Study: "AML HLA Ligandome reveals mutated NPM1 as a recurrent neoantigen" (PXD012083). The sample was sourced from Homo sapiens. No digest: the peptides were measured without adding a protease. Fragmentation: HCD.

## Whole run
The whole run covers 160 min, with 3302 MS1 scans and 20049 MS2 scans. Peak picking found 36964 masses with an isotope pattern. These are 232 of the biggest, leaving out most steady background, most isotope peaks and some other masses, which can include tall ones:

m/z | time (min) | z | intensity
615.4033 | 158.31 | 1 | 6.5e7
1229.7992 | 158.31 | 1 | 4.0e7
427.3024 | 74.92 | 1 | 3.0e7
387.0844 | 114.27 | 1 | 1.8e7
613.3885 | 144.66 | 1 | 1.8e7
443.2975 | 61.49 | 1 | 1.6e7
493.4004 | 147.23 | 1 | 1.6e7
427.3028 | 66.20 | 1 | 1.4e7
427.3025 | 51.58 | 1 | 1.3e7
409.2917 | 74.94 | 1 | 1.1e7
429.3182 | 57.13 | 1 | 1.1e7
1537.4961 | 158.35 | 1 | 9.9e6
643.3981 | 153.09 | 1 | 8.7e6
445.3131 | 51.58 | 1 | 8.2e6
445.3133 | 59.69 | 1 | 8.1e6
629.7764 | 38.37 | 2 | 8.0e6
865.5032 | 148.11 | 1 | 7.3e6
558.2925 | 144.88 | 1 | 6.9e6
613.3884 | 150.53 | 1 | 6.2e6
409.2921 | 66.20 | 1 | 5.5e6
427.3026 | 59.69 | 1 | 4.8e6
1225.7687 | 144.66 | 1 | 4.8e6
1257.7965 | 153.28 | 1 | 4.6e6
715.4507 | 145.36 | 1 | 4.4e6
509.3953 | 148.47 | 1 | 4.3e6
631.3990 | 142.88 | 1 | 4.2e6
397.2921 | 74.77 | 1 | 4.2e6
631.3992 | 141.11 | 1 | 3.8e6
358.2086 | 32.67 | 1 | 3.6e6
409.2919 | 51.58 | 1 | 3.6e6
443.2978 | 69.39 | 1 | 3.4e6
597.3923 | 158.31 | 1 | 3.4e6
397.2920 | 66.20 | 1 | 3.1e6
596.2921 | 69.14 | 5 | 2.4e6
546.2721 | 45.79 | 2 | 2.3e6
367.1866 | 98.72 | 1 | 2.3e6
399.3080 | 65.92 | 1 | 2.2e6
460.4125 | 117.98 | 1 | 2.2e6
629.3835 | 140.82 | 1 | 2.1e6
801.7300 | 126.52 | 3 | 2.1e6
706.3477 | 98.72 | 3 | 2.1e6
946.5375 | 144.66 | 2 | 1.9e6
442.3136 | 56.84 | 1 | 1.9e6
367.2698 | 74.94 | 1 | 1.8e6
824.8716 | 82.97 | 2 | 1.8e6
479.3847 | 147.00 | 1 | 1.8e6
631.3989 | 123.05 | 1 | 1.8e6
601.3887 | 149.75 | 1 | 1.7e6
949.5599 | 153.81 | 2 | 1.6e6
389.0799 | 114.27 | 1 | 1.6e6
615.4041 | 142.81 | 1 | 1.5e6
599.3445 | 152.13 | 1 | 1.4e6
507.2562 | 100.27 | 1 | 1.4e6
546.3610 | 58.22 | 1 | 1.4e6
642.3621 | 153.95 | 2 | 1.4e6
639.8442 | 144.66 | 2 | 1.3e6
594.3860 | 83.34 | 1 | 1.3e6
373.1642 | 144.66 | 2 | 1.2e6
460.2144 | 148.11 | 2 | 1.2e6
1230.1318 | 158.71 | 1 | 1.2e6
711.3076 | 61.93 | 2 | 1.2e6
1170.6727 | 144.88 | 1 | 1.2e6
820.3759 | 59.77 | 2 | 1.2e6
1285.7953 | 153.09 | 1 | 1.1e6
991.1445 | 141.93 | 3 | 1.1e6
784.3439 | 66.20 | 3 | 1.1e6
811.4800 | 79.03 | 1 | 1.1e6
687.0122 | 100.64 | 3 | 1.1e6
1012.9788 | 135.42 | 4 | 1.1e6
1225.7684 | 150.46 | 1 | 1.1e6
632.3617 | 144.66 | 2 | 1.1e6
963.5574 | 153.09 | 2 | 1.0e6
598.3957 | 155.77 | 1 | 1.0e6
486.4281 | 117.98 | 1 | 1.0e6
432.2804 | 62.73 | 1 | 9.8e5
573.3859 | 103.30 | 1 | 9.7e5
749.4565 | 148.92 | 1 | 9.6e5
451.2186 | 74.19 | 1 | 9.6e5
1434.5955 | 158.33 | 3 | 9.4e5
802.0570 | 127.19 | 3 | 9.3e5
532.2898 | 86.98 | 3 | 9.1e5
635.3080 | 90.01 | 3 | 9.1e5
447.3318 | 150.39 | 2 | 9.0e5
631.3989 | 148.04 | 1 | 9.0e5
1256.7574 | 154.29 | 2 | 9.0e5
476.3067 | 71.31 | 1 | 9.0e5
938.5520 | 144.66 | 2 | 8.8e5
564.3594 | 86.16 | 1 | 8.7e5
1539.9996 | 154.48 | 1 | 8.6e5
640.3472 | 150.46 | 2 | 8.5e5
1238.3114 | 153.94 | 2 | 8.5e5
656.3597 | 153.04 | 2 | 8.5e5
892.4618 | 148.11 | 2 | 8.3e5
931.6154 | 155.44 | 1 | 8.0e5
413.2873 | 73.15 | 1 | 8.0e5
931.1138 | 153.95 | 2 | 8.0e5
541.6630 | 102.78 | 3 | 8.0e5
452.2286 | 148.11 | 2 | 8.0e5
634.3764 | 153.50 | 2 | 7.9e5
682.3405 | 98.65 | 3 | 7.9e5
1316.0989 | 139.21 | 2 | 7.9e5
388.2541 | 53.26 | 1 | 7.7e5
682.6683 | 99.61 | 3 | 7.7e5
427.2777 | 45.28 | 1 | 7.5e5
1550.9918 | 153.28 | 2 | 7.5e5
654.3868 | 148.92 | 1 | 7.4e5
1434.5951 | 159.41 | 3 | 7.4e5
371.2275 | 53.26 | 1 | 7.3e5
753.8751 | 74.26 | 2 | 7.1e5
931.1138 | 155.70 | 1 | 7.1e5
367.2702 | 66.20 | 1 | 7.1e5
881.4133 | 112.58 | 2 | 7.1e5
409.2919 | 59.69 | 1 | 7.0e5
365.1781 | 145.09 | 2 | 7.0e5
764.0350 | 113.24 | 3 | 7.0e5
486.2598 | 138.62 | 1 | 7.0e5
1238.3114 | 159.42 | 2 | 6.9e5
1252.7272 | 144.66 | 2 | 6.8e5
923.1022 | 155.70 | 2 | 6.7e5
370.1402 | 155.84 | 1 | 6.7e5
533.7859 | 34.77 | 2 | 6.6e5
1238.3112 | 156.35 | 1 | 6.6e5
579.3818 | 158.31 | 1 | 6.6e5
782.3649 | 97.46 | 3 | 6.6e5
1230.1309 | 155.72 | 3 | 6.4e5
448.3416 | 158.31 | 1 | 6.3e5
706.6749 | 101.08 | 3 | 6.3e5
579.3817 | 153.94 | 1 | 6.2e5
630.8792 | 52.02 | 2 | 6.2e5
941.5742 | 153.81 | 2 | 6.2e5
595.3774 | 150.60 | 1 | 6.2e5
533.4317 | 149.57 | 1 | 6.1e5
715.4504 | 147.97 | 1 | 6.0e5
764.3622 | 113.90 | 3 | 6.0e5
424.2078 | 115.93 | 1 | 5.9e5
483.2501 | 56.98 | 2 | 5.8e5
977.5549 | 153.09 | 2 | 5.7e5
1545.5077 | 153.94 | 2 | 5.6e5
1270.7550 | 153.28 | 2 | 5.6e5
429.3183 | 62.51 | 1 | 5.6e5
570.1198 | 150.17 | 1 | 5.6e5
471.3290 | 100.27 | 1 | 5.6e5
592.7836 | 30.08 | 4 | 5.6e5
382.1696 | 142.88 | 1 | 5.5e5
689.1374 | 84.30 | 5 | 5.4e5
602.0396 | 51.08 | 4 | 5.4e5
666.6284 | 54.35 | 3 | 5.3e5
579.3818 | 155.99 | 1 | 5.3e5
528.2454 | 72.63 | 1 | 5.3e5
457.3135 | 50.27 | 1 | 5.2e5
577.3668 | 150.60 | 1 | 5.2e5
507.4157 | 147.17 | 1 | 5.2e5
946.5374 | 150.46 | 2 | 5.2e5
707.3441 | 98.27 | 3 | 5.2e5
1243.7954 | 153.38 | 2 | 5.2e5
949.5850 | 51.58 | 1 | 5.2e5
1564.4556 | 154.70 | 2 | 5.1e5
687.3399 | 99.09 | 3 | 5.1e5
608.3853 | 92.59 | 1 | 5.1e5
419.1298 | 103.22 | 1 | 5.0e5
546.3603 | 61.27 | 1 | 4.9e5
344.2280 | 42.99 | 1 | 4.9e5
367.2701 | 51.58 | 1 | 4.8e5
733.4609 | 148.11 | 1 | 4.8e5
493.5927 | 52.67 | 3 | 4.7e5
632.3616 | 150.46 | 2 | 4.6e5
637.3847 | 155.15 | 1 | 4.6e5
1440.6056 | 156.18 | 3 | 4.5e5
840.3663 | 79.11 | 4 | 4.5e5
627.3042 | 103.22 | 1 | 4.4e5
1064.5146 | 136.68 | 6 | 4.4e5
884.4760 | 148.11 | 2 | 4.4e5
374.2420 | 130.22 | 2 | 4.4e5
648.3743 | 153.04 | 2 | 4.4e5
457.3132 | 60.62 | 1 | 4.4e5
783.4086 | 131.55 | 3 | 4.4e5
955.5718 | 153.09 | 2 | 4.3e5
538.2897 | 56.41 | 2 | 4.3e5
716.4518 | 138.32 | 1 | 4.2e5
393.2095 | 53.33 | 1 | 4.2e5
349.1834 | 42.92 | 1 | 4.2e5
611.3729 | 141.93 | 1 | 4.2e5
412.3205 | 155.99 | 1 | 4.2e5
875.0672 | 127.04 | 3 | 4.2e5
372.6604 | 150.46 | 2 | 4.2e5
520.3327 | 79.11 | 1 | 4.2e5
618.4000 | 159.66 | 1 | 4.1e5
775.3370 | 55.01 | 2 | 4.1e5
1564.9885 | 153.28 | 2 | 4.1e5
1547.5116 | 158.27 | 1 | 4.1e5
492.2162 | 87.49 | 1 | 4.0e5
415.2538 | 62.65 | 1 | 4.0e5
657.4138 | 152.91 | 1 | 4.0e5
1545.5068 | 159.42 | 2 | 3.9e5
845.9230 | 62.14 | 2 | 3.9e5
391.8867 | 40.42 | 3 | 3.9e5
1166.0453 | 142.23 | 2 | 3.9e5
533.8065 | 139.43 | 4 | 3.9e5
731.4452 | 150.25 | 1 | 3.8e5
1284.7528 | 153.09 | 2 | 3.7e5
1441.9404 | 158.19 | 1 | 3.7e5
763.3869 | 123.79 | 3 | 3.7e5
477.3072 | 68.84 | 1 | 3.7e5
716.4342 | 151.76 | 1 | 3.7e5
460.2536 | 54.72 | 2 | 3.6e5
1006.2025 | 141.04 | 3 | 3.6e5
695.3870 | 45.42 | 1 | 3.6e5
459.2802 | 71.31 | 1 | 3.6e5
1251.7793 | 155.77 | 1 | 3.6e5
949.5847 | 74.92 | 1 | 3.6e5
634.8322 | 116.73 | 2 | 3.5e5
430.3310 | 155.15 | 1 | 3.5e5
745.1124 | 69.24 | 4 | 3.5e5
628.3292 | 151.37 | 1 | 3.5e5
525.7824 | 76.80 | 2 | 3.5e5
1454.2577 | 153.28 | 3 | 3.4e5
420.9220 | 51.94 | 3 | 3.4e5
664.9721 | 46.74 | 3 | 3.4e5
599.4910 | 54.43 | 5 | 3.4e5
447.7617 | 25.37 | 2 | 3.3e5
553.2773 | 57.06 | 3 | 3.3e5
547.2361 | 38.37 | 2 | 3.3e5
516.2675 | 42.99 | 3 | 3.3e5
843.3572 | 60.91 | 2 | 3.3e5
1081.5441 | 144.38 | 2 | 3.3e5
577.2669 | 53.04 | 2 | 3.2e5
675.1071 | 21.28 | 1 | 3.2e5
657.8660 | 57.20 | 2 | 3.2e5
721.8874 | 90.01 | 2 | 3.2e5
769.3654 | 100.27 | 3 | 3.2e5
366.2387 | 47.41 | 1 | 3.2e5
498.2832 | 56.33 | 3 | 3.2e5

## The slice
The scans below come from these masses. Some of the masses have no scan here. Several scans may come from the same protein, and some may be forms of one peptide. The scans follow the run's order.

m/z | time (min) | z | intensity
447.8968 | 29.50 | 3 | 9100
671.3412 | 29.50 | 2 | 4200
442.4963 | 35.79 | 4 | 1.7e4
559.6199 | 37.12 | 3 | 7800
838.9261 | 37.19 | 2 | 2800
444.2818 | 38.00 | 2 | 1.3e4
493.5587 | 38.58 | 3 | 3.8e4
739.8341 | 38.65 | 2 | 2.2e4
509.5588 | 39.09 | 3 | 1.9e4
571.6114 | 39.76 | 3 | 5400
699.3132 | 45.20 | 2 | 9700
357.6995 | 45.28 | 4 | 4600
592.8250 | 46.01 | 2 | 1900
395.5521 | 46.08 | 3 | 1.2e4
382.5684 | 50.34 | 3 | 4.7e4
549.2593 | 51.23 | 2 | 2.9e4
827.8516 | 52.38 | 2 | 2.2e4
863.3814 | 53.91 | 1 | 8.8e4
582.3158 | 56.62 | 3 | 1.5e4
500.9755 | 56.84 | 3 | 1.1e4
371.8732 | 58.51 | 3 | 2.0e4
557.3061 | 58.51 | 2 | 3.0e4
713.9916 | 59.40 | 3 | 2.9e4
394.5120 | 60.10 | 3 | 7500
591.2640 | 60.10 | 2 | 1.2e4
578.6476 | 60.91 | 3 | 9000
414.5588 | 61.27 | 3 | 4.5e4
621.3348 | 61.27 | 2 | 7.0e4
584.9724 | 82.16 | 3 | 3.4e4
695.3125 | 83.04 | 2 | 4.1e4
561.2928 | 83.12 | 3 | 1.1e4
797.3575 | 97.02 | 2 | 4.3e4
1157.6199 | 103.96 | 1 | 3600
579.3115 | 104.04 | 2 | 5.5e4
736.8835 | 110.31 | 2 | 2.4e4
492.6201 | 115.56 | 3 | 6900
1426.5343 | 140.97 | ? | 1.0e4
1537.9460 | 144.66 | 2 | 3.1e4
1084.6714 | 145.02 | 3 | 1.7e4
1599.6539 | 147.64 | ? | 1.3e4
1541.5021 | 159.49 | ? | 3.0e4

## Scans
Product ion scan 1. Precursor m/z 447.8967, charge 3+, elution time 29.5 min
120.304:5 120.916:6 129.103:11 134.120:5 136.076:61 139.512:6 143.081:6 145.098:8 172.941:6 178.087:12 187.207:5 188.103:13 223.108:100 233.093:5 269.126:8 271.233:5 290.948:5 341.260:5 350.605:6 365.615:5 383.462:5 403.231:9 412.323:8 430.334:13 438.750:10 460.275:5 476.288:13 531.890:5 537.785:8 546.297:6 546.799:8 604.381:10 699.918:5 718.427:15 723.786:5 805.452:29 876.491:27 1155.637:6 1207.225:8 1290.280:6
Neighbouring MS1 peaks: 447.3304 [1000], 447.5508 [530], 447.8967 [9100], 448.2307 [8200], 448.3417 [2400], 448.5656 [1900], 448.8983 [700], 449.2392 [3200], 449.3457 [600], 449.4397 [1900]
Best candidate: SYNTASNKTRLS
Assignment confidence: secure
Fragment ions: y4 (476.29), y5 (604.38), y6 (718.43), y7 (805.45), y7++ (403.23), y8 (876.49), y8++ (438.75), y10++ (546.30), y10-NH3++ (537.79), b2-H2O (233.09), a2 (223.11), imm(Y) (136.08), y10++ 13C (546.80)

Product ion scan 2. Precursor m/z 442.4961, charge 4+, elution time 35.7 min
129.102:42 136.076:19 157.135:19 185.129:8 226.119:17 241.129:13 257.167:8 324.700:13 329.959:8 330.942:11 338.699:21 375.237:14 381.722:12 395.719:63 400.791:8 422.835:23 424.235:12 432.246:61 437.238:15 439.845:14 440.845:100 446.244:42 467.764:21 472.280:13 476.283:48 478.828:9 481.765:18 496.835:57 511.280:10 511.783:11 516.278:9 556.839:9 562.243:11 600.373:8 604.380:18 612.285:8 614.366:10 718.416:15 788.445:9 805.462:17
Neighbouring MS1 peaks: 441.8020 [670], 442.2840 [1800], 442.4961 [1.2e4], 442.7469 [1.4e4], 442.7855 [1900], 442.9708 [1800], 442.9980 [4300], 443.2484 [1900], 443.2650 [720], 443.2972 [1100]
Relative to scan 1, the neutral mass is about 425.29 Da heavier. Shared peaks include that scan's y4, y5, y6 and y7.
Best candidate: RRLSYNTASNKTRLS
Assignment confidence: secure
Fragment ions: y3 (375.24), y4 (476.28), y5 (604.38), y6 (718.42), y7 (805.46), b4++ (257.17), b5++ (338.70), b6++ (395.72), b7++ (446.24), b8++ (481.77), b7-H2O++ (437.24), b9-H2O++ (516.28), imm(Y) (136.08)

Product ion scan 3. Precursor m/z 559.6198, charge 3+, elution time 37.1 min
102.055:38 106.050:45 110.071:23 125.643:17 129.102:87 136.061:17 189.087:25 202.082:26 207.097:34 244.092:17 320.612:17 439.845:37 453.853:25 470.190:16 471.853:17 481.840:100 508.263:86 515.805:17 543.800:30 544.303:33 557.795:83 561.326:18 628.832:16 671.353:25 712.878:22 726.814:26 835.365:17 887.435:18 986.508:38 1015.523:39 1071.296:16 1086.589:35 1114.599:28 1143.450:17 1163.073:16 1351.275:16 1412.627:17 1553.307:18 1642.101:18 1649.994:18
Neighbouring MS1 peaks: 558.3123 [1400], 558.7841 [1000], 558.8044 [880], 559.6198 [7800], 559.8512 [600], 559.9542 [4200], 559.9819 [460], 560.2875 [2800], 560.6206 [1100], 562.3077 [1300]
Best candidate: KTVETRDGQVINETS
Assignment confidence: probable
Fragment ions: y1 (106.05), y2 (207.10), b9 (1015.52), b9++ (508.26), b10 (1114.60), b10++ (557.80), b12++ (671.35), y2-H2O (189.09), a10 (1086.59), imm(E) (102.06)

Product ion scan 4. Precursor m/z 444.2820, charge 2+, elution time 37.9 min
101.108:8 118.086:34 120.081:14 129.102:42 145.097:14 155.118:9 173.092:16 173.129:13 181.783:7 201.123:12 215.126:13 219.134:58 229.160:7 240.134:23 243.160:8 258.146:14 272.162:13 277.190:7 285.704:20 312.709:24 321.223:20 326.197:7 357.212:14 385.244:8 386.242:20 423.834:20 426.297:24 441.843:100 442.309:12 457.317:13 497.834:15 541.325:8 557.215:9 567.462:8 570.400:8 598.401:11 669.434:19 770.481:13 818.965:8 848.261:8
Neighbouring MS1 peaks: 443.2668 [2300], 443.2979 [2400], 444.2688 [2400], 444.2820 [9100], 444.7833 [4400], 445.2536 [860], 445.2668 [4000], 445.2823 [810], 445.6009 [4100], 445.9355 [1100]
Best candidate: KEKVLATV
Assignment confidence: secure
Fragment ions: y1 (118.09), y2 (219.13), b2 (258.15), b3 (386.24), b4++ (243.16), b5 (598.40), b6 (669.43), b7 (770.48), y2-H2O (201.12), y3-H2O (272.16), y4-H2O (385.24), b2-H2O (240.13), a1 (101.11), a5 (570.40), int. EKV (357.21)

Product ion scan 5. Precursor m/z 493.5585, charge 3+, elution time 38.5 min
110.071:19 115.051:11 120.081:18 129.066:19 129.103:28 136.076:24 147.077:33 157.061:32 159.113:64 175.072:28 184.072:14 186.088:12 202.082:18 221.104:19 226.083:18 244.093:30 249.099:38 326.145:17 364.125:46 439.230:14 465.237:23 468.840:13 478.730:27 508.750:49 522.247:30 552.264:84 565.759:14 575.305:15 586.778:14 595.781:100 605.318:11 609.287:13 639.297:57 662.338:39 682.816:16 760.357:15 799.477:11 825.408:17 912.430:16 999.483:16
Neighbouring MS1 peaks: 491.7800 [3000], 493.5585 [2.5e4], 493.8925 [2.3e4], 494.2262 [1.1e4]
Best candidate: GGSSSSSSYGSGRRF
Assignment confidence: probable
Fragment ions: y8++ (465.24), y9++ (508.75), y10++ (552.26), y11++ (595.78), y12++ (639.30), y13++ (682.82), b2 (115.05), b3 (202.08), y5-NH3 (605.32), y6-NH3 (662.34), y7-NH3 (825.41), y8-NH3 (912.43), y11-H2O++ (586.78), b3-H2O (184.07), int. SS-CO (147.08), int. SS-H2O (157.06), int. SS (175.07), imm(F) (120.08), imm(Y) (136.08)

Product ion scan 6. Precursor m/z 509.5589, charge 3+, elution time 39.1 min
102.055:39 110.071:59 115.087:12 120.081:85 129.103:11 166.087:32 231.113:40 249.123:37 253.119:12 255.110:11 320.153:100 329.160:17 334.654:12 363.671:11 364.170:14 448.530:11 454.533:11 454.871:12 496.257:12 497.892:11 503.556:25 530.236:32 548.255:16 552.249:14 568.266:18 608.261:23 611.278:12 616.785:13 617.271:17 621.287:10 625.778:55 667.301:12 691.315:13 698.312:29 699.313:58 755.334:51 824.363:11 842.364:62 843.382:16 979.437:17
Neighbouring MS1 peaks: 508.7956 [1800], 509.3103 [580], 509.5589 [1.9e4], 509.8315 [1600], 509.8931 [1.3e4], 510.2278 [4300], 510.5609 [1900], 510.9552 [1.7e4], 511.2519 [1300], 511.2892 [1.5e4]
Best candidate: EFDRHSGSDRSSF
Assignment confidence: secure
Fragment ions: y1 (166.09), y2 (253.12), y4 (496.26), y5 (611.28), y6 (698.31), y7 (755.33), y8 (842.36), y9 (979.44), y10++ (568.27), y11++ (625.78), y12++ (699.31), b4 (548.26), y8-H2O (824.36), y11-H2O++ (616.79), y11-NH3++ (617.27), b4-H2O (530.24), b5-H2O (667.30), a1 (102.06), a2 (249.12), precursor-H2O+++ (503.56), imm(H) (110.07), imm(F) (120.08)

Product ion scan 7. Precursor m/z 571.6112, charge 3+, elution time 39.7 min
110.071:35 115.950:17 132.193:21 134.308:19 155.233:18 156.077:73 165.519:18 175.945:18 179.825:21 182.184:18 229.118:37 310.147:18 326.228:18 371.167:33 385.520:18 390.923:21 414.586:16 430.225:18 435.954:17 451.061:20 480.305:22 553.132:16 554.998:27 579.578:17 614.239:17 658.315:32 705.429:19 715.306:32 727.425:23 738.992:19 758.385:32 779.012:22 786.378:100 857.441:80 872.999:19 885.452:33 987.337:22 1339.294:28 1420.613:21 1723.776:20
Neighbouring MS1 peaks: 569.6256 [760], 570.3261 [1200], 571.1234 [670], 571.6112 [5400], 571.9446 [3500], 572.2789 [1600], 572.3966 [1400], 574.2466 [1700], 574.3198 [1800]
Best candidate: VETRDGQVINETSQH
Assignment confidence: secure
Fragment ions: y1 (156.08), y3 (371.17), y6 (715.31), b2 (229.12), b6 (658.32), b7 (786.38), b8 (885.45), a7 (758.39), imm(H) (110.07)

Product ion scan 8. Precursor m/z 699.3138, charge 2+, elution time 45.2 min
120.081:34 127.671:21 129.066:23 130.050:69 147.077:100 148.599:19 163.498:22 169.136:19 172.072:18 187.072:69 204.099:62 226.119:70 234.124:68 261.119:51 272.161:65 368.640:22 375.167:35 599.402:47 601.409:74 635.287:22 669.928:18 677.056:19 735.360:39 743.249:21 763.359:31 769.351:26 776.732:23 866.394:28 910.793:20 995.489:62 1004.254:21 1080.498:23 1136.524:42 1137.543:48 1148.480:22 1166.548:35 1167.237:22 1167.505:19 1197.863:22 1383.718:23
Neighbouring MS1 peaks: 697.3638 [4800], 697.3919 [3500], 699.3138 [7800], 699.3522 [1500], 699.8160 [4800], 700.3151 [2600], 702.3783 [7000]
Best candidate: NFGGRSSGPYGGGGQ
Assignment confidence: secure
Fragment ions: y1 (147.08), y2 (204.10), y3 (261.12), y5 (375.17), y7 (635.29), y13 (1136.52), b8 (763.36), b11 (1080.50), y1-H2O (129.07), y1-NH3 (130.05), y2-NH3 (187.07), a2 (234.12), a8 (735.36), int. GGG (172.07), imm(F) (120.08)

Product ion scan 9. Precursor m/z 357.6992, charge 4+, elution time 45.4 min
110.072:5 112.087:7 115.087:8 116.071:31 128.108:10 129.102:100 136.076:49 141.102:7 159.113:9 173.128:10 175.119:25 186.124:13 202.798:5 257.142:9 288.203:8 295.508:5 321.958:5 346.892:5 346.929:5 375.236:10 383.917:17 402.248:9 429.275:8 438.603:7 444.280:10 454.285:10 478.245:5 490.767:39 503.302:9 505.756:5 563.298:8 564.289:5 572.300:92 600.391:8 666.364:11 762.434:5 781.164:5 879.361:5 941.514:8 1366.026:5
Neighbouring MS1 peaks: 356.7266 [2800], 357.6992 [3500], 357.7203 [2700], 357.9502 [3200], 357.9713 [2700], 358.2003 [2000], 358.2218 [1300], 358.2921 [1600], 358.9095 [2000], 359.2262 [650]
Best candidate: VGKYGTRYGASLR
Assignment confidence: secure
Fragment ions: y1 (175.12), y2 (288.20), y3 (375.24), y5 (503.30), y6 (666.36), y9++ (490.77), y10++ (572.30), b7 (762.43), y10-H2O++ (563.30), a2 (129.10), int. GK (186.12), int. YGTR (478.25), imm(R-NH3) (112.09), imm(Y) (136.08)

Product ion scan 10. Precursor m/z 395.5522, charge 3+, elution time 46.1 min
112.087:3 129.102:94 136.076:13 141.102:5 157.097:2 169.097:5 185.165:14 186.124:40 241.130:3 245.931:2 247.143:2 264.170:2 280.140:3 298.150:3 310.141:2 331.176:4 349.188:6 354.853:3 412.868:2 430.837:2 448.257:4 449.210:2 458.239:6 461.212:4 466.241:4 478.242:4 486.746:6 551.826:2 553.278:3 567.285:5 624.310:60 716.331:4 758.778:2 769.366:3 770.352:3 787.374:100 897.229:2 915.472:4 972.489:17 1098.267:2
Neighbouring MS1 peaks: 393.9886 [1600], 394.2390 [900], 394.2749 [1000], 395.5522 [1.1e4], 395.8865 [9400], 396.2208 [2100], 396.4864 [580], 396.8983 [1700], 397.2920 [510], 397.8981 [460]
Best candidate: IVGKYGTRYGA
Assignment confidence: secure
Fragment ions: y3 (310.14), y4 (466.24), y5 (567.29), y6 (624.31), y7 (787.37), y8 (915.47), y8++ (458.24), y9 (972.49), y9++ (486.75), y4-NH3 (449.21), y7-H2O (769.37), y7-NH3 (770.35), y9-NH3++ (478.24), a2 (185.17), int. VG-CO (129.10), int. VG (157.10), int. GK (186.12), int. GKY (349.19), int. VGKY (448.26), imm(R-NH3) (112.09), imm(Y) (136.08)

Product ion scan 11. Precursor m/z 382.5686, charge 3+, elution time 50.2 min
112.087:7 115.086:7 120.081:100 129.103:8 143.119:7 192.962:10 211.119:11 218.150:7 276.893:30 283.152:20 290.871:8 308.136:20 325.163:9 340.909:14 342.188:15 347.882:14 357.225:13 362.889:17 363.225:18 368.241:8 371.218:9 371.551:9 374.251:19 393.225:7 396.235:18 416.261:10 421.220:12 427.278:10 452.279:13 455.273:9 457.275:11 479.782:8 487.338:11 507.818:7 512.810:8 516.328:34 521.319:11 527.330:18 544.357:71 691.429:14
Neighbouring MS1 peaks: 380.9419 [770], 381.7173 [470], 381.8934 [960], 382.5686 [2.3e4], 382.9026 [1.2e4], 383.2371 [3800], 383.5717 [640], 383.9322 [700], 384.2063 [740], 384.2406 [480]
Best candidate: NARLFGIRAK
Assignment confidence: secure
Fragment ions: y2 (218.15), y3 (374.25), y4 (487.34), y5 (544.36), y6 (691.43), y9++ (516.33), b3 (342.19), b4 (455.27), y1-H2O (129.10), y3-NH3 (357.23), y5-NH3 (527.33), y9-NH3++ (507.82), b3-NH3 (325.16), a4 (427.28), imm(R-NH3) (112.09), imm(F) (120.08)

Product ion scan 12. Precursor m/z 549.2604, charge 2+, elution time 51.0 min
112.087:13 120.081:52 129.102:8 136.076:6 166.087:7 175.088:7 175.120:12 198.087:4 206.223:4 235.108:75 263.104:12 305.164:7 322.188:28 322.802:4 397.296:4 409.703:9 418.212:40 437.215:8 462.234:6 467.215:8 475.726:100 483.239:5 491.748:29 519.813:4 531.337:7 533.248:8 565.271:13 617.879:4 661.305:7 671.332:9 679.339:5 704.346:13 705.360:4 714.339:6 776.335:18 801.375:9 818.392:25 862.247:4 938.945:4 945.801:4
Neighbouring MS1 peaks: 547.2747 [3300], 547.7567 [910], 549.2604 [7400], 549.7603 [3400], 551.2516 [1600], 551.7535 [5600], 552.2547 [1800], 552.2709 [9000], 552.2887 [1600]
Best candidate: DFNRQDRF
Assignment confidence: secure
Fragment ions: y1 (166.09), y2 (322.19), y3 (437.22), y4 (565.27), y6++ (418.21), y7++ (491.75), b2 (263.10), b4 (533.25), b5 (661.31), b6 (776.34), y2-NH3 (305.16), y5-NH3 (704.35), y6-NH3 (818.39), y6-NH3++ (409.70), y7-NH3++ (483.24), a2 (235.11), imm(R-NH3) (112.09), imm(F) (120.08)

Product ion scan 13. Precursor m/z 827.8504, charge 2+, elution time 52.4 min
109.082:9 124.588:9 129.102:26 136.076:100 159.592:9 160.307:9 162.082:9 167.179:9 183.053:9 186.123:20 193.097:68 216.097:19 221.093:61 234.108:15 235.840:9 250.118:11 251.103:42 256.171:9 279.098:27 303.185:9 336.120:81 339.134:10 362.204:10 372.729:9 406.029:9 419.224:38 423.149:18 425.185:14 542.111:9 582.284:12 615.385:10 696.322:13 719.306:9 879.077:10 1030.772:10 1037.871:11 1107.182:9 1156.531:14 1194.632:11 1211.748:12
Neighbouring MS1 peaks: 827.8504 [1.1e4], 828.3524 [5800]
Best candidate: GYDYSQGSTNYGKSQ
Assignment confidence: secure
Fragment ions: y2 (234.11), y3 (362.20), y4 (419.22), y5 (582.28), y6 (696.32), y11 (1156.53), b2 (221.09), b3 (336.12), y2-H2O (216.10), a2 (193.10), int. GK (186.12), int. YS (251.10), int. YD (279.10), imm(Y) (136.08)

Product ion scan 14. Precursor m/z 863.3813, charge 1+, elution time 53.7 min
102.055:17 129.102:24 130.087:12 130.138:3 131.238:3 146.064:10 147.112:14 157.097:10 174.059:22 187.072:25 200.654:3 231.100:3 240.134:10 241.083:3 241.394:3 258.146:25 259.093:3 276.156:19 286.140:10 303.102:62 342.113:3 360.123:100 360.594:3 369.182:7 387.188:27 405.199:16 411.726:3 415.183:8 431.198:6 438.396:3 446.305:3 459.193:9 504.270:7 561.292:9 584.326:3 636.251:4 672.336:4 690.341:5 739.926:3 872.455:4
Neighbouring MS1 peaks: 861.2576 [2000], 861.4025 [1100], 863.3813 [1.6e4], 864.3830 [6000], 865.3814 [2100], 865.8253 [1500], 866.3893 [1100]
Best candidate: (ac)-MEGLSDVA
Assignment confidence: favoured
Other contenders: PDM(ox)LDEK [outside chance]
Fragment ions, assuming the first: y5 (504.27), y6 (561.29), y7 (690.34), b1 (174.06), b2 (303.10), b3 (360.12), y3-H2O (286.14), y7-H2O (672.34), a1 (146.06), int. EG (187.07), int. GLS-H2O (240.13), int. GLS (258.15), int. EGLS (387.19), imm(E) (102.06)

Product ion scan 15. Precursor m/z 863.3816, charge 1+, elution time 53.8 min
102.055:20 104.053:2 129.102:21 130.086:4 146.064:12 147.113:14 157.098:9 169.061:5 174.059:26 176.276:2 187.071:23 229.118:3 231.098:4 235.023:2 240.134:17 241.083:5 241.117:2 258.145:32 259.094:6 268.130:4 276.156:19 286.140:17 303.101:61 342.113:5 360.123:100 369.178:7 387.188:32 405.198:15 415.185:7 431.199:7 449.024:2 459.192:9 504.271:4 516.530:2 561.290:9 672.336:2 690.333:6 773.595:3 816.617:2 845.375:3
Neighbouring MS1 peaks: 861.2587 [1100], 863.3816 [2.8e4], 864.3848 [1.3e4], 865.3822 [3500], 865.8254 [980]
Best candidate: (ac)-MEGLSDVA
Assignment confidence: favoured
Other contenders: PDM(ox)LDEK [outside chance]
Fragment ions, assuming the first: y5 (504.27), y6 (561.29), y7 (690.33), b1 (174.06), b2 (303.10), b3 (360.12), y3-H2O (286.14), a1 (146.06), precursor-H2O (845.38), int. EG-H2O (169.06), int. EG (187.07), int. GLS-H2O (240.13), int. GLS (258.15), int. EGLS (387.19), imm(E) (102.06), imm(M) (104.05)

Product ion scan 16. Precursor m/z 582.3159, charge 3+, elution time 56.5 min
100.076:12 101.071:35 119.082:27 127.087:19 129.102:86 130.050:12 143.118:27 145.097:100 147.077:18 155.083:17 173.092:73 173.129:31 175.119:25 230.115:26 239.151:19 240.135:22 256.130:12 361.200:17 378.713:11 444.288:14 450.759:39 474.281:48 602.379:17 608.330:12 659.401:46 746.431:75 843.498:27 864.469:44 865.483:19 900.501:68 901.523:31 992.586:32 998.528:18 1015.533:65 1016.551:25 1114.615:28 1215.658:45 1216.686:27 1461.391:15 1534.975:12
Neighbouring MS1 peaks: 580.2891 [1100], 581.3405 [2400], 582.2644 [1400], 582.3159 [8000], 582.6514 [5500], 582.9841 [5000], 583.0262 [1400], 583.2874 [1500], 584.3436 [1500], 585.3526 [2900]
Best candidate: TATQKTVDGPSGKLWR
Assignment confidence: secure
Fragment ions: y1 (175.12), y2 (361.20), y3 (474.28), y4 (602.38), y5 (659.40), y6 (746.43), y7 (843.50), y8 (900.50), y8++ (450.76), y9 (1015.53), y10 (1114.62), y11 (1215.66), y11++ (608.33), b2 (173.09), b2-H2O (155.08), b3-H2O (256.13), a2 (145.10), int. TQ (230.12), imm(Q) (101.07)

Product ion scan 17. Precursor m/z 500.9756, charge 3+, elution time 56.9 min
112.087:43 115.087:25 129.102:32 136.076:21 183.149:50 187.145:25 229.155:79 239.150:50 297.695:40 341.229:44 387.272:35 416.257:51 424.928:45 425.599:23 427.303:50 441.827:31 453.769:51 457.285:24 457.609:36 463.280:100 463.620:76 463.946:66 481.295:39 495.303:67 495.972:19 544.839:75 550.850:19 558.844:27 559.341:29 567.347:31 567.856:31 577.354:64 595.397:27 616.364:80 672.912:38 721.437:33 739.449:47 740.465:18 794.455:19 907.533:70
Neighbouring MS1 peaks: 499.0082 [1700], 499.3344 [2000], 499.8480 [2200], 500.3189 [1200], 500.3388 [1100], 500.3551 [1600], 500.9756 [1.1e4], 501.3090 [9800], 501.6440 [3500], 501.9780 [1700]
Best candidate: RIAPRPASGPIRPI
Assignment confidence: secure
Fragment ions: y2 (229.16), y5 (595.40), y7 (739.45), y9 (907.53), y12++ (616.36), y13++ (672.91), b3 (341.23), b5++ (297.70), b9++ (453.77), b11++ (558.84), y7-H2O (721.44), b5-NH3 (577.35), b8-H2O++ (416.26), precursor-NH3+++ (495.30), imm(R-NH3) (112.09), b11++ 13C (559.34)

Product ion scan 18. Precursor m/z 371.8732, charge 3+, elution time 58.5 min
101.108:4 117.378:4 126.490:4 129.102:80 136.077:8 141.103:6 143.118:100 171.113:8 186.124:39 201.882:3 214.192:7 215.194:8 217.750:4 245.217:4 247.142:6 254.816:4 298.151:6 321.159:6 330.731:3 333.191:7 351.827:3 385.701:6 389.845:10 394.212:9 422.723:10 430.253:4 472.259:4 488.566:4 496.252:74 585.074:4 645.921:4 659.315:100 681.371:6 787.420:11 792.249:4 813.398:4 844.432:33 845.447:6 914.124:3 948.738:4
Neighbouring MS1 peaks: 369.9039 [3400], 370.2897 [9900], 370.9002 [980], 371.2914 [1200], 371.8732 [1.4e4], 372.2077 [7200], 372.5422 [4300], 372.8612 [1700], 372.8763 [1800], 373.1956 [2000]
Best candidate: GIVGKYGTRY
Assignment confidence: secure
Fragment ions: y4 (496.25), y5 (659.32), y6 (787.42), y6++ (394.21), y7 (844.43), y7++ (422.72), y8++ (472.26), b2 (171.11), y2-NH3 (321.16), y6-NH3++ (385.70), a2 (143.12), int. GK (186.12), imm(K) (101.11), imm(Y) (136.08)

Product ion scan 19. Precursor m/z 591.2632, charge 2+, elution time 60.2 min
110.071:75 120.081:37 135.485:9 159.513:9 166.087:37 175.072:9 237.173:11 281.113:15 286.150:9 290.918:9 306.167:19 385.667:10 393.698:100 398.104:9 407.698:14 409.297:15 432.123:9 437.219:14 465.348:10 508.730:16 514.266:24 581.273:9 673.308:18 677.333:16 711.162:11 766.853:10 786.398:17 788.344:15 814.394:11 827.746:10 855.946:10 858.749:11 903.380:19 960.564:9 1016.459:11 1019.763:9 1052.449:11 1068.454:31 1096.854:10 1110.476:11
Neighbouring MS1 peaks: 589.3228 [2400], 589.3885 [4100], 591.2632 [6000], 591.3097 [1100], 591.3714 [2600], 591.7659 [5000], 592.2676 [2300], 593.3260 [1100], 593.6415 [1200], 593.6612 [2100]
Best candidate: LDERYHSDF
Assignment confidence: secure
Fragment ions: y1 (166.09), y2 (281.11), y8 (1068.45), b4 (514.27), b5 (677.33), b6 (814.39), b6++ (407.70), b8 (1016.46), b8++ (508.73), a6 (786.40), imm(H) (110.07), imm(F) (120.08)

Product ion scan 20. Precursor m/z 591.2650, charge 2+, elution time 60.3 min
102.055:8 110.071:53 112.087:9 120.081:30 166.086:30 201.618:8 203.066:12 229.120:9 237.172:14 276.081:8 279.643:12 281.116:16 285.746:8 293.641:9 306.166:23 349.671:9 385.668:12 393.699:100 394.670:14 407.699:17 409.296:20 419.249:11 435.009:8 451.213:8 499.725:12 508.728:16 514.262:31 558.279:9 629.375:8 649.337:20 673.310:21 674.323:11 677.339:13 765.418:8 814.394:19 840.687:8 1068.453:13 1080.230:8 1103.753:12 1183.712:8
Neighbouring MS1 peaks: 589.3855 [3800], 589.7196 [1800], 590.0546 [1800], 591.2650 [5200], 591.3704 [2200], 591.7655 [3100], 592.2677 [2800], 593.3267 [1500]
Same precursor as scan 19 and at about the same time. Shared peaks include that scan's b4, b5, b6, b6++, b8++, y1, y2 and y8.
Best candidate: LDERYHSDF
Assignment confidence: secure
Fragment ions: y1 (166.09), y2 (281.12), y8 (1068.45), b2 (229.12), b4 (514.26), b5 (677.34), b6 (814.39), b6++ (407.70), b7++ (451.21), b8++ (508.73), b8-H2O++ (499.73), a5 (649.34), imm(E) (102.06), imm(H) (110.07), imm(R-NH3) (112.09), imm(F) (120.08)

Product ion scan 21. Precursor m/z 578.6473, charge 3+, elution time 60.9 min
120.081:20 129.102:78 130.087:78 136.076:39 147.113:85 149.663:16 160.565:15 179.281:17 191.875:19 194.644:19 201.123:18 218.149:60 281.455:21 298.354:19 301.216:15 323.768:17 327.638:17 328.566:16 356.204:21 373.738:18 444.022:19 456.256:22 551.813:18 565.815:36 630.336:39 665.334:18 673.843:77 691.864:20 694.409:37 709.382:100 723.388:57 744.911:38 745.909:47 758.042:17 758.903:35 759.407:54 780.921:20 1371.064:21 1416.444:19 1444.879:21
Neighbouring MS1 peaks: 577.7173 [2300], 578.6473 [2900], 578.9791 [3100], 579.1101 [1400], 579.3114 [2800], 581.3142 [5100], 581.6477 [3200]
Best candidate: ALRDVRQQYESVAAK
Assignment confidence: secure
Fragment ions: y1 (147.11), y2 (218.15), b4 (456.26), b9++ (565.82), b10++ (630.34), b11++ (673.84), b12++ (723.39), b13++ (758.90), y1-H2O (129.10), y1-NH3 (130.09), y2-NH3 (201.12), b6-NH3 (694.41), b11-NH3++ (665.33), imm(Y) (136.08), b13++ 13C (759.41)

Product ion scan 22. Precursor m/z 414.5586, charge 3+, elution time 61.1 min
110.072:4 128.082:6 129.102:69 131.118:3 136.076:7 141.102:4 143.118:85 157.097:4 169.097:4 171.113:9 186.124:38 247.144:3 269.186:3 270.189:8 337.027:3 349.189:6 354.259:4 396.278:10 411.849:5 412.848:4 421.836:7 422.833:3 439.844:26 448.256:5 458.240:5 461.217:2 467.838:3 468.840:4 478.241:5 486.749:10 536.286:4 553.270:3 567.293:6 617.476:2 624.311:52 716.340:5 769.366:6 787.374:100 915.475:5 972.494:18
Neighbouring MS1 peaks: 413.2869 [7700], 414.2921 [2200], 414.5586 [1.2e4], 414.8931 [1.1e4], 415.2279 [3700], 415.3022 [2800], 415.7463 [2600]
Against scan 10, the neutral mass is about 57.02 Da heavier. Recurring here: that scan's y5, y6, y7, y8, y8++, y9 and y9++.
Best candidate: GIVGKYGTRYGA
Assignment confidence: secure
Fragment ions: y5 (567.29), y6 (624.31), y7 (787.37), y8 (915.48), y8++ (458.24), y9 (972.49), y9++ (486.75), y10++ (536.29), b2 (171.11), y7-H2O (769.37), y9-NH3++ (478.24), a2 (143.12), int. VG-CO (129.10), int. VG (157.10), int. GK (186.12), int. GKY (349.19), int. VGKY (448.26), imm(Y) (136.08)

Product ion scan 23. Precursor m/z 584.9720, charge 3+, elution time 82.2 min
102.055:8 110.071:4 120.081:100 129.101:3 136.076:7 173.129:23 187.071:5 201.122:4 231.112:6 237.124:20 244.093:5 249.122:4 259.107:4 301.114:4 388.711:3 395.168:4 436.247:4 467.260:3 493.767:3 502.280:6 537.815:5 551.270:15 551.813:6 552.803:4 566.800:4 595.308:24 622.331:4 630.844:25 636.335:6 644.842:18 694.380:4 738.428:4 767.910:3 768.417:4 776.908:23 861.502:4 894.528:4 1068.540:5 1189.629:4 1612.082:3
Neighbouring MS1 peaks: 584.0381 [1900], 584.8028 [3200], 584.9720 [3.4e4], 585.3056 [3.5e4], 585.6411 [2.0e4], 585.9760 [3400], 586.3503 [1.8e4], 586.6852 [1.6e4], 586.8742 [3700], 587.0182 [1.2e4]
Best candidate: ADAHRPKLNEGVVEFA
Assignment confidence: secure
Fragment ions: y2 (237.12), b2 (187.07), b4 (395.17), b5 (551.27), b7++ (388.71), b9++ (502.28), b10++ (566.80), b11 (1189.63), b11++ (595.31), b12++ (644.84), b13++ (694.38), b8-H2O++ (436.25), b9-NH3++ (493.77), b12-NH3++ (636.34), int. NE (244.09), int. NEG (301.11), imm(E) (102.06), imm(H) (110.07), imm(F) (120.08)

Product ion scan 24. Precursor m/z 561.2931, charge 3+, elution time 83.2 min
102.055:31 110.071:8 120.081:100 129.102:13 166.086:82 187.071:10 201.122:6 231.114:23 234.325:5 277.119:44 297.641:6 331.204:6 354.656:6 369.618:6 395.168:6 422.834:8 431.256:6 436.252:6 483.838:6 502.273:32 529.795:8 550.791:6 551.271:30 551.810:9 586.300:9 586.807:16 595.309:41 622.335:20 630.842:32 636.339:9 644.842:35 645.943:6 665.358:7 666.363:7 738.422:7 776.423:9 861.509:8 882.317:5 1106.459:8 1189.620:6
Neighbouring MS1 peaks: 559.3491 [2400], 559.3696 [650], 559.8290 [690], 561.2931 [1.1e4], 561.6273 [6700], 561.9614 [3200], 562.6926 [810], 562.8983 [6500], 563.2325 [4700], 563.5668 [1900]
Relative to scan 23, the neutral mass is about 71.04 Da lighter. Shared peaks include scan 23's b2, b4, b5, b9++, b11, b11++ and b12++. Moved by the same mass: that scan's y2 to 166.09 (y1 here).
Best candidate: ADAHRPKLNEGVVEF
Assignment confidence: secure
Fragment ions: y1 (166.09), b2 (187.07), b4 (395.17), b5 (551.27), b7 (776.42), b9++ (502.27), b11 (1189.62), b11++ (595.31), b12++ (644.84), y2-H2O (277.12), b8-H2O++ (436.25), b11-H2O++ (586.30), b12-NH3++ (636.34), imm(E) (102.06), imm(H) (110.07), imm(F) (120.08)

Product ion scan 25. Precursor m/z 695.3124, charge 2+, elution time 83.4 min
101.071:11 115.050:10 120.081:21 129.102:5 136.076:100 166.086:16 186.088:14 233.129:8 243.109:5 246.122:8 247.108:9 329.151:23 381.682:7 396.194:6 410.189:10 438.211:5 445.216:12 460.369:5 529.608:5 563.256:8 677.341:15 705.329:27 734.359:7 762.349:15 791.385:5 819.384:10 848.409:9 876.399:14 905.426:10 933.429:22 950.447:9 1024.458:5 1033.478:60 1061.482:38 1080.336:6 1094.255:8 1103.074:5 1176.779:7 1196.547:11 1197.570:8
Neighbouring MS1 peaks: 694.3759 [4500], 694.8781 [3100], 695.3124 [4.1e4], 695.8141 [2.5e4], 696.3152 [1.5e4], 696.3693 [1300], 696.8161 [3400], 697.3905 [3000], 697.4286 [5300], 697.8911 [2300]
Best candidate: GRSSGPYGGGGQYF
Assignment confidence: secure
Fragment ions: y1 (166.09), y2 (329.15), b5 (445.22), b7 (705.33), b8 (762.35), b8++ (381.68), b9 (819.38), b9++ (410.19), b10 (876.40), b11 (933.43), b12 (1061.48), a7 (677.34), a8 (734.36), a9 (791.39), a10 (848.41), a11 (905.43), a12 (1033.48), int. GG (115.05), int. GQ (186.09), int. GGQ (243.11), imm(Q) (101.07), imm(F) (120.08), imm(Y) (136.08)

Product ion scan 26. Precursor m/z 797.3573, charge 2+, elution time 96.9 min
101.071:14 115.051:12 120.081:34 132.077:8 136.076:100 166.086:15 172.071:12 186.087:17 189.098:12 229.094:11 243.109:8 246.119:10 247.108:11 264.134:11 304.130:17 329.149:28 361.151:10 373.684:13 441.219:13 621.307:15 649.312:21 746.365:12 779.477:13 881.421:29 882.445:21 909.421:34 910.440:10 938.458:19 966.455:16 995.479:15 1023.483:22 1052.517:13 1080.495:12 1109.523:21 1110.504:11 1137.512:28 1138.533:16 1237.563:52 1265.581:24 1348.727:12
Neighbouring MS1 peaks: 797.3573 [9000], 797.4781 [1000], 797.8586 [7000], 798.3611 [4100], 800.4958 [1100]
Against scan 25, the neutral mass is about 204.09 Da heavier. Shared peaks include scan 25's y1 and y2. Moved by the same mass: that scan's b5 to 649.31 (b7 here), b7 to 909.42 (b9 here), b8 to 966.46 (b10 here), b9 to 1023.48 (b11 here), b10 to 1080.50 (b12 here).
Best candidate: FGGRSSGPYGGGGQYF
Assignment confidence: secure
Fragment ions: y1 (166.09), y2 (329.15), b7 (649.31), b8 (746.37), b8++ (373.68), b9 (909.42), b10 (966.46), b11 (1023.48), b12 (1080.50), b13 (1137.51), b14 (1265.58), a10 (938.46), a11 (995.48), a13 (1109.52), int. GG (115.05), int. GGGG (229.09), int. GGQ (243.11), imm(Q) (101.07), imm(F) (120.08), imm(Y) (136.08)

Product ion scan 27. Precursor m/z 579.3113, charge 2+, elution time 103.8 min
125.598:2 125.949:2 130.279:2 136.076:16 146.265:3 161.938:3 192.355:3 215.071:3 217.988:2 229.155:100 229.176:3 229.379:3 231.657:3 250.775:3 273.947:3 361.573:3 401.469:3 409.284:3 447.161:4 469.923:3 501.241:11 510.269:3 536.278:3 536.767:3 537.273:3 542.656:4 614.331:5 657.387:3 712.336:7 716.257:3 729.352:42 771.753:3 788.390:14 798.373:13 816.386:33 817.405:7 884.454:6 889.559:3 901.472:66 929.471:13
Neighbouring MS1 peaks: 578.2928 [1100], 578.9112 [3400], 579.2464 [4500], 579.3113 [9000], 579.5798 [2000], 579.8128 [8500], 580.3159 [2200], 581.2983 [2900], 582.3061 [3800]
Best candidate: RETNLDSLPL
Assignment confidence: secure
Fragment ions: y2 (229.16), y6 (657.39), b4 (501.24), b5 (614.33), b6 (729.35), b7 (816.39), b8 (929.47), b6-NH3 (712.34), b7-H2O (798.37), a7 (788.39), a8 (901.47)

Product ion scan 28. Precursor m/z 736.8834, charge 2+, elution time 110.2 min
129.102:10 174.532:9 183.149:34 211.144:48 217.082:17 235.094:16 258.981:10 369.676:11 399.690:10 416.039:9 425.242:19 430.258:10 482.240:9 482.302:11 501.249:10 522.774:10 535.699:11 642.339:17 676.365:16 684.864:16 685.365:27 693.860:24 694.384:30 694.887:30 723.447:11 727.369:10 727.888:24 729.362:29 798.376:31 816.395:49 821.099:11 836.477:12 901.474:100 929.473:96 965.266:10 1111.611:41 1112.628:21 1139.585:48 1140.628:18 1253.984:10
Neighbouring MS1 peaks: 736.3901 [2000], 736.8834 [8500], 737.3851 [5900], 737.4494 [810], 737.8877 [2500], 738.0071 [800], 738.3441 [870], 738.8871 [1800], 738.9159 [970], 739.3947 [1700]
Relative to scan 27, the neutral mass is about 315.14 Da heavier. Recurring here: scan 27's b4, b6, b7 and b8.
Best candidate: RETNLDSLPLVDT
Assignment confidence: secure
Fragment ions: y2 (235.09), b4 (501.25), b6 (729.36), b7 (816.40), b8 (929.47), b10 (1139.59), y2-H2O (217.08), b7-H2O (798.38), b7-H2O++ (399.69), precursor-H2O++ (727.89), int. PLVD (425.24)

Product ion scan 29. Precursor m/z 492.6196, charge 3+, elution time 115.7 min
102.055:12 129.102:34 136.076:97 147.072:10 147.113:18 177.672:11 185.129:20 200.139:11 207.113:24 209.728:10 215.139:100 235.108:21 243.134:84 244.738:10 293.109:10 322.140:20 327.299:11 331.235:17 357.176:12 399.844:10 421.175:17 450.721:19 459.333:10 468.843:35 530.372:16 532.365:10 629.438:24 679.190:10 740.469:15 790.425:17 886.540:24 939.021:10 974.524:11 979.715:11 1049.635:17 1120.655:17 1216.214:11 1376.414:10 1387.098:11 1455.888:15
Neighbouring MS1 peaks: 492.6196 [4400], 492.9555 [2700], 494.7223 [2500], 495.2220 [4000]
Best candidate: IELAYEQVAKALK
Assignment confidence: secure
Fragment ions: y1 (147.11), y3 (331.24), y4 (459.33), y5 (530.37), y6 (629.44), y8 (886.54), y10 (1120.66), b2 (243.13), y1-H2O (129.10), y7-NH3 (740.47), a2 (215.14), int. LA (185.13), int. AK (200.14), int. AY-CO (207.11), int. AY (235.11), int. YEQ (421.18), imm(E) (102.06), imm(Y) (136.08)

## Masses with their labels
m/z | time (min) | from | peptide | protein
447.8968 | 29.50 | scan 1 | SYNTASNKTRLS | RPL34
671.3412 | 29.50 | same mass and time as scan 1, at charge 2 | SYNTASNKTRLS | RPL34
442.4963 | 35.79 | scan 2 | RRLSYNTASNKTRLS | RPL34
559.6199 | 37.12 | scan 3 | KTVETRDGQVINETS | VIM
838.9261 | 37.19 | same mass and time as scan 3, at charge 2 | KTVETRDGQVINETS | VIM
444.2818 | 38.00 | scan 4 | KEKVLATV | RPL6
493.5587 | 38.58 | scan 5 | GGSSSSSSYGSGRRF | HNRNPA1 (or a close relative)
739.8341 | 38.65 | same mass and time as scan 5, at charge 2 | GGSSSSSSYGSGRRF | HNRNPA1 (or a close relative)
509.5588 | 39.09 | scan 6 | EFDRHSGSDRSSF | SERBP1
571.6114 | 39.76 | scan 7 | VETRDGQVINETSQH | VIM
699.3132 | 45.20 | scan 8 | NFGGRSSGPYGGGGQ | HNRNPA1 (or a close relative)
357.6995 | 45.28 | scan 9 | VGKYGTRYGASLR | RPL37A
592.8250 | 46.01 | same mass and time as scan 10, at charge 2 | IVGKYGTRYGA | RPL37A
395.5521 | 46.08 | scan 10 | IVGKYGTRYGA | RPL37A
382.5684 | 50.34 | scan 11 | NARLFGIRAK | RPL13
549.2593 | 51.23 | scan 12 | DFNRQDRF | SAFB
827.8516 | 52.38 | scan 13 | GYDYSQGSTNYGKSQ | HNRNPAB
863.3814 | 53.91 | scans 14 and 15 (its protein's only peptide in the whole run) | (ac)-MEGLSDVA (uncertain) | STARD4, if the peptide is right (rests on one peptide)
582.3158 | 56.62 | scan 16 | TATQKTVDGPSGKLWR | GAPDH
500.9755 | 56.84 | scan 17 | RIAPRPASGPIRPI | RPL13
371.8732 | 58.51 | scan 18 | GIVGKYGTRY | RPL37A
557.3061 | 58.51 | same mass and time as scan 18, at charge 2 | GIVGKYGTRY | RPL37A
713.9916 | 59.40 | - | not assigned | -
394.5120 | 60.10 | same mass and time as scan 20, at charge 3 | LDERYHSDF | SAFB
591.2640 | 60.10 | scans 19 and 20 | LDERYHSDF | SAFB
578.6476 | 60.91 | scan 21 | ALRDVRQQYESVAAK | VIM
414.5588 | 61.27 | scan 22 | GIVGKYGTRYGA | RPL37A
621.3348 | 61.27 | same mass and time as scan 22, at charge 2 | GIVGKYGTRYGA | RPL37A
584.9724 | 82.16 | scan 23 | ADAHRPKLNEGVVEFA | SRSF5
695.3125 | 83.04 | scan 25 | GRSSGPYGGGGQYF | HNRNPA1 (or a close relative)
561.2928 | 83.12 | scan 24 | ADAHRPKLNEGVVEF | SRSF5
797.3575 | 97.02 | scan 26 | FGGRSSGPYGGGGQYF | HNRNPA1 (or a close relative)
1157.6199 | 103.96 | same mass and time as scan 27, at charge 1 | RETNLDSLPL | VIM
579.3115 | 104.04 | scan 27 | RETNLDSLPL | VIM
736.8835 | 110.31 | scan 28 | RETNLDSLPLVDT | VIM
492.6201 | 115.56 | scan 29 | IELAYEQVAKALK | CLIC1
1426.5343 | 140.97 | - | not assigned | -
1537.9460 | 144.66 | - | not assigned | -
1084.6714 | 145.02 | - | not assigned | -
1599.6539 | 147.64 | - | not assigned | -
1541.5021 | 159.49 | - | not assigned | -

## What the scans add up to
- Scans 1 and 2: 2 peptides of Large ribosomal subunit protein eL34 (RPL34, P49207). These scans cover residues 9-23 of its 117 residues.
- Scans 3, 7, 21, 27 and 28: 5 peptides of Vimentin (VIM, P08670). These scans cover residues 268-282, 424-436 and 445-461 of its 466 residues.
- Scans 5, 8, 25 and 26: 4 peptides of Heterogeneous nuclear ribonucleoprotein A1 (HNRNPA1, P09651). These scans cover residues 332-348 and 358-372 of its 372 residues. Each could also come from a close relative.
- Scans 9, 10, 18 and 22: 4 peptides of Large ribosomal subunit protein eL43 (RPL37A, P61513). These scans cover residues 9-23 of its 92 residues.
- Scans 11 and 17: 2 peptides of Large ribosomal subunit protein eL13 (RPL13, P26373). These scans cover residues 45-58 and 188-197 of its 211 residues.
- Scans 12, 19 and 20: 2 peptides of Scaffold attachment factor B1 (SAFB, Q15424). These scans cover residues 732-746 of its 915 residues.
- Scans 23 and 24: 2 peptides of Serine/arginine-rich splicing factor 5 (SRSF5, Q13243). These scans cover residues 137-152 of its 272 residues.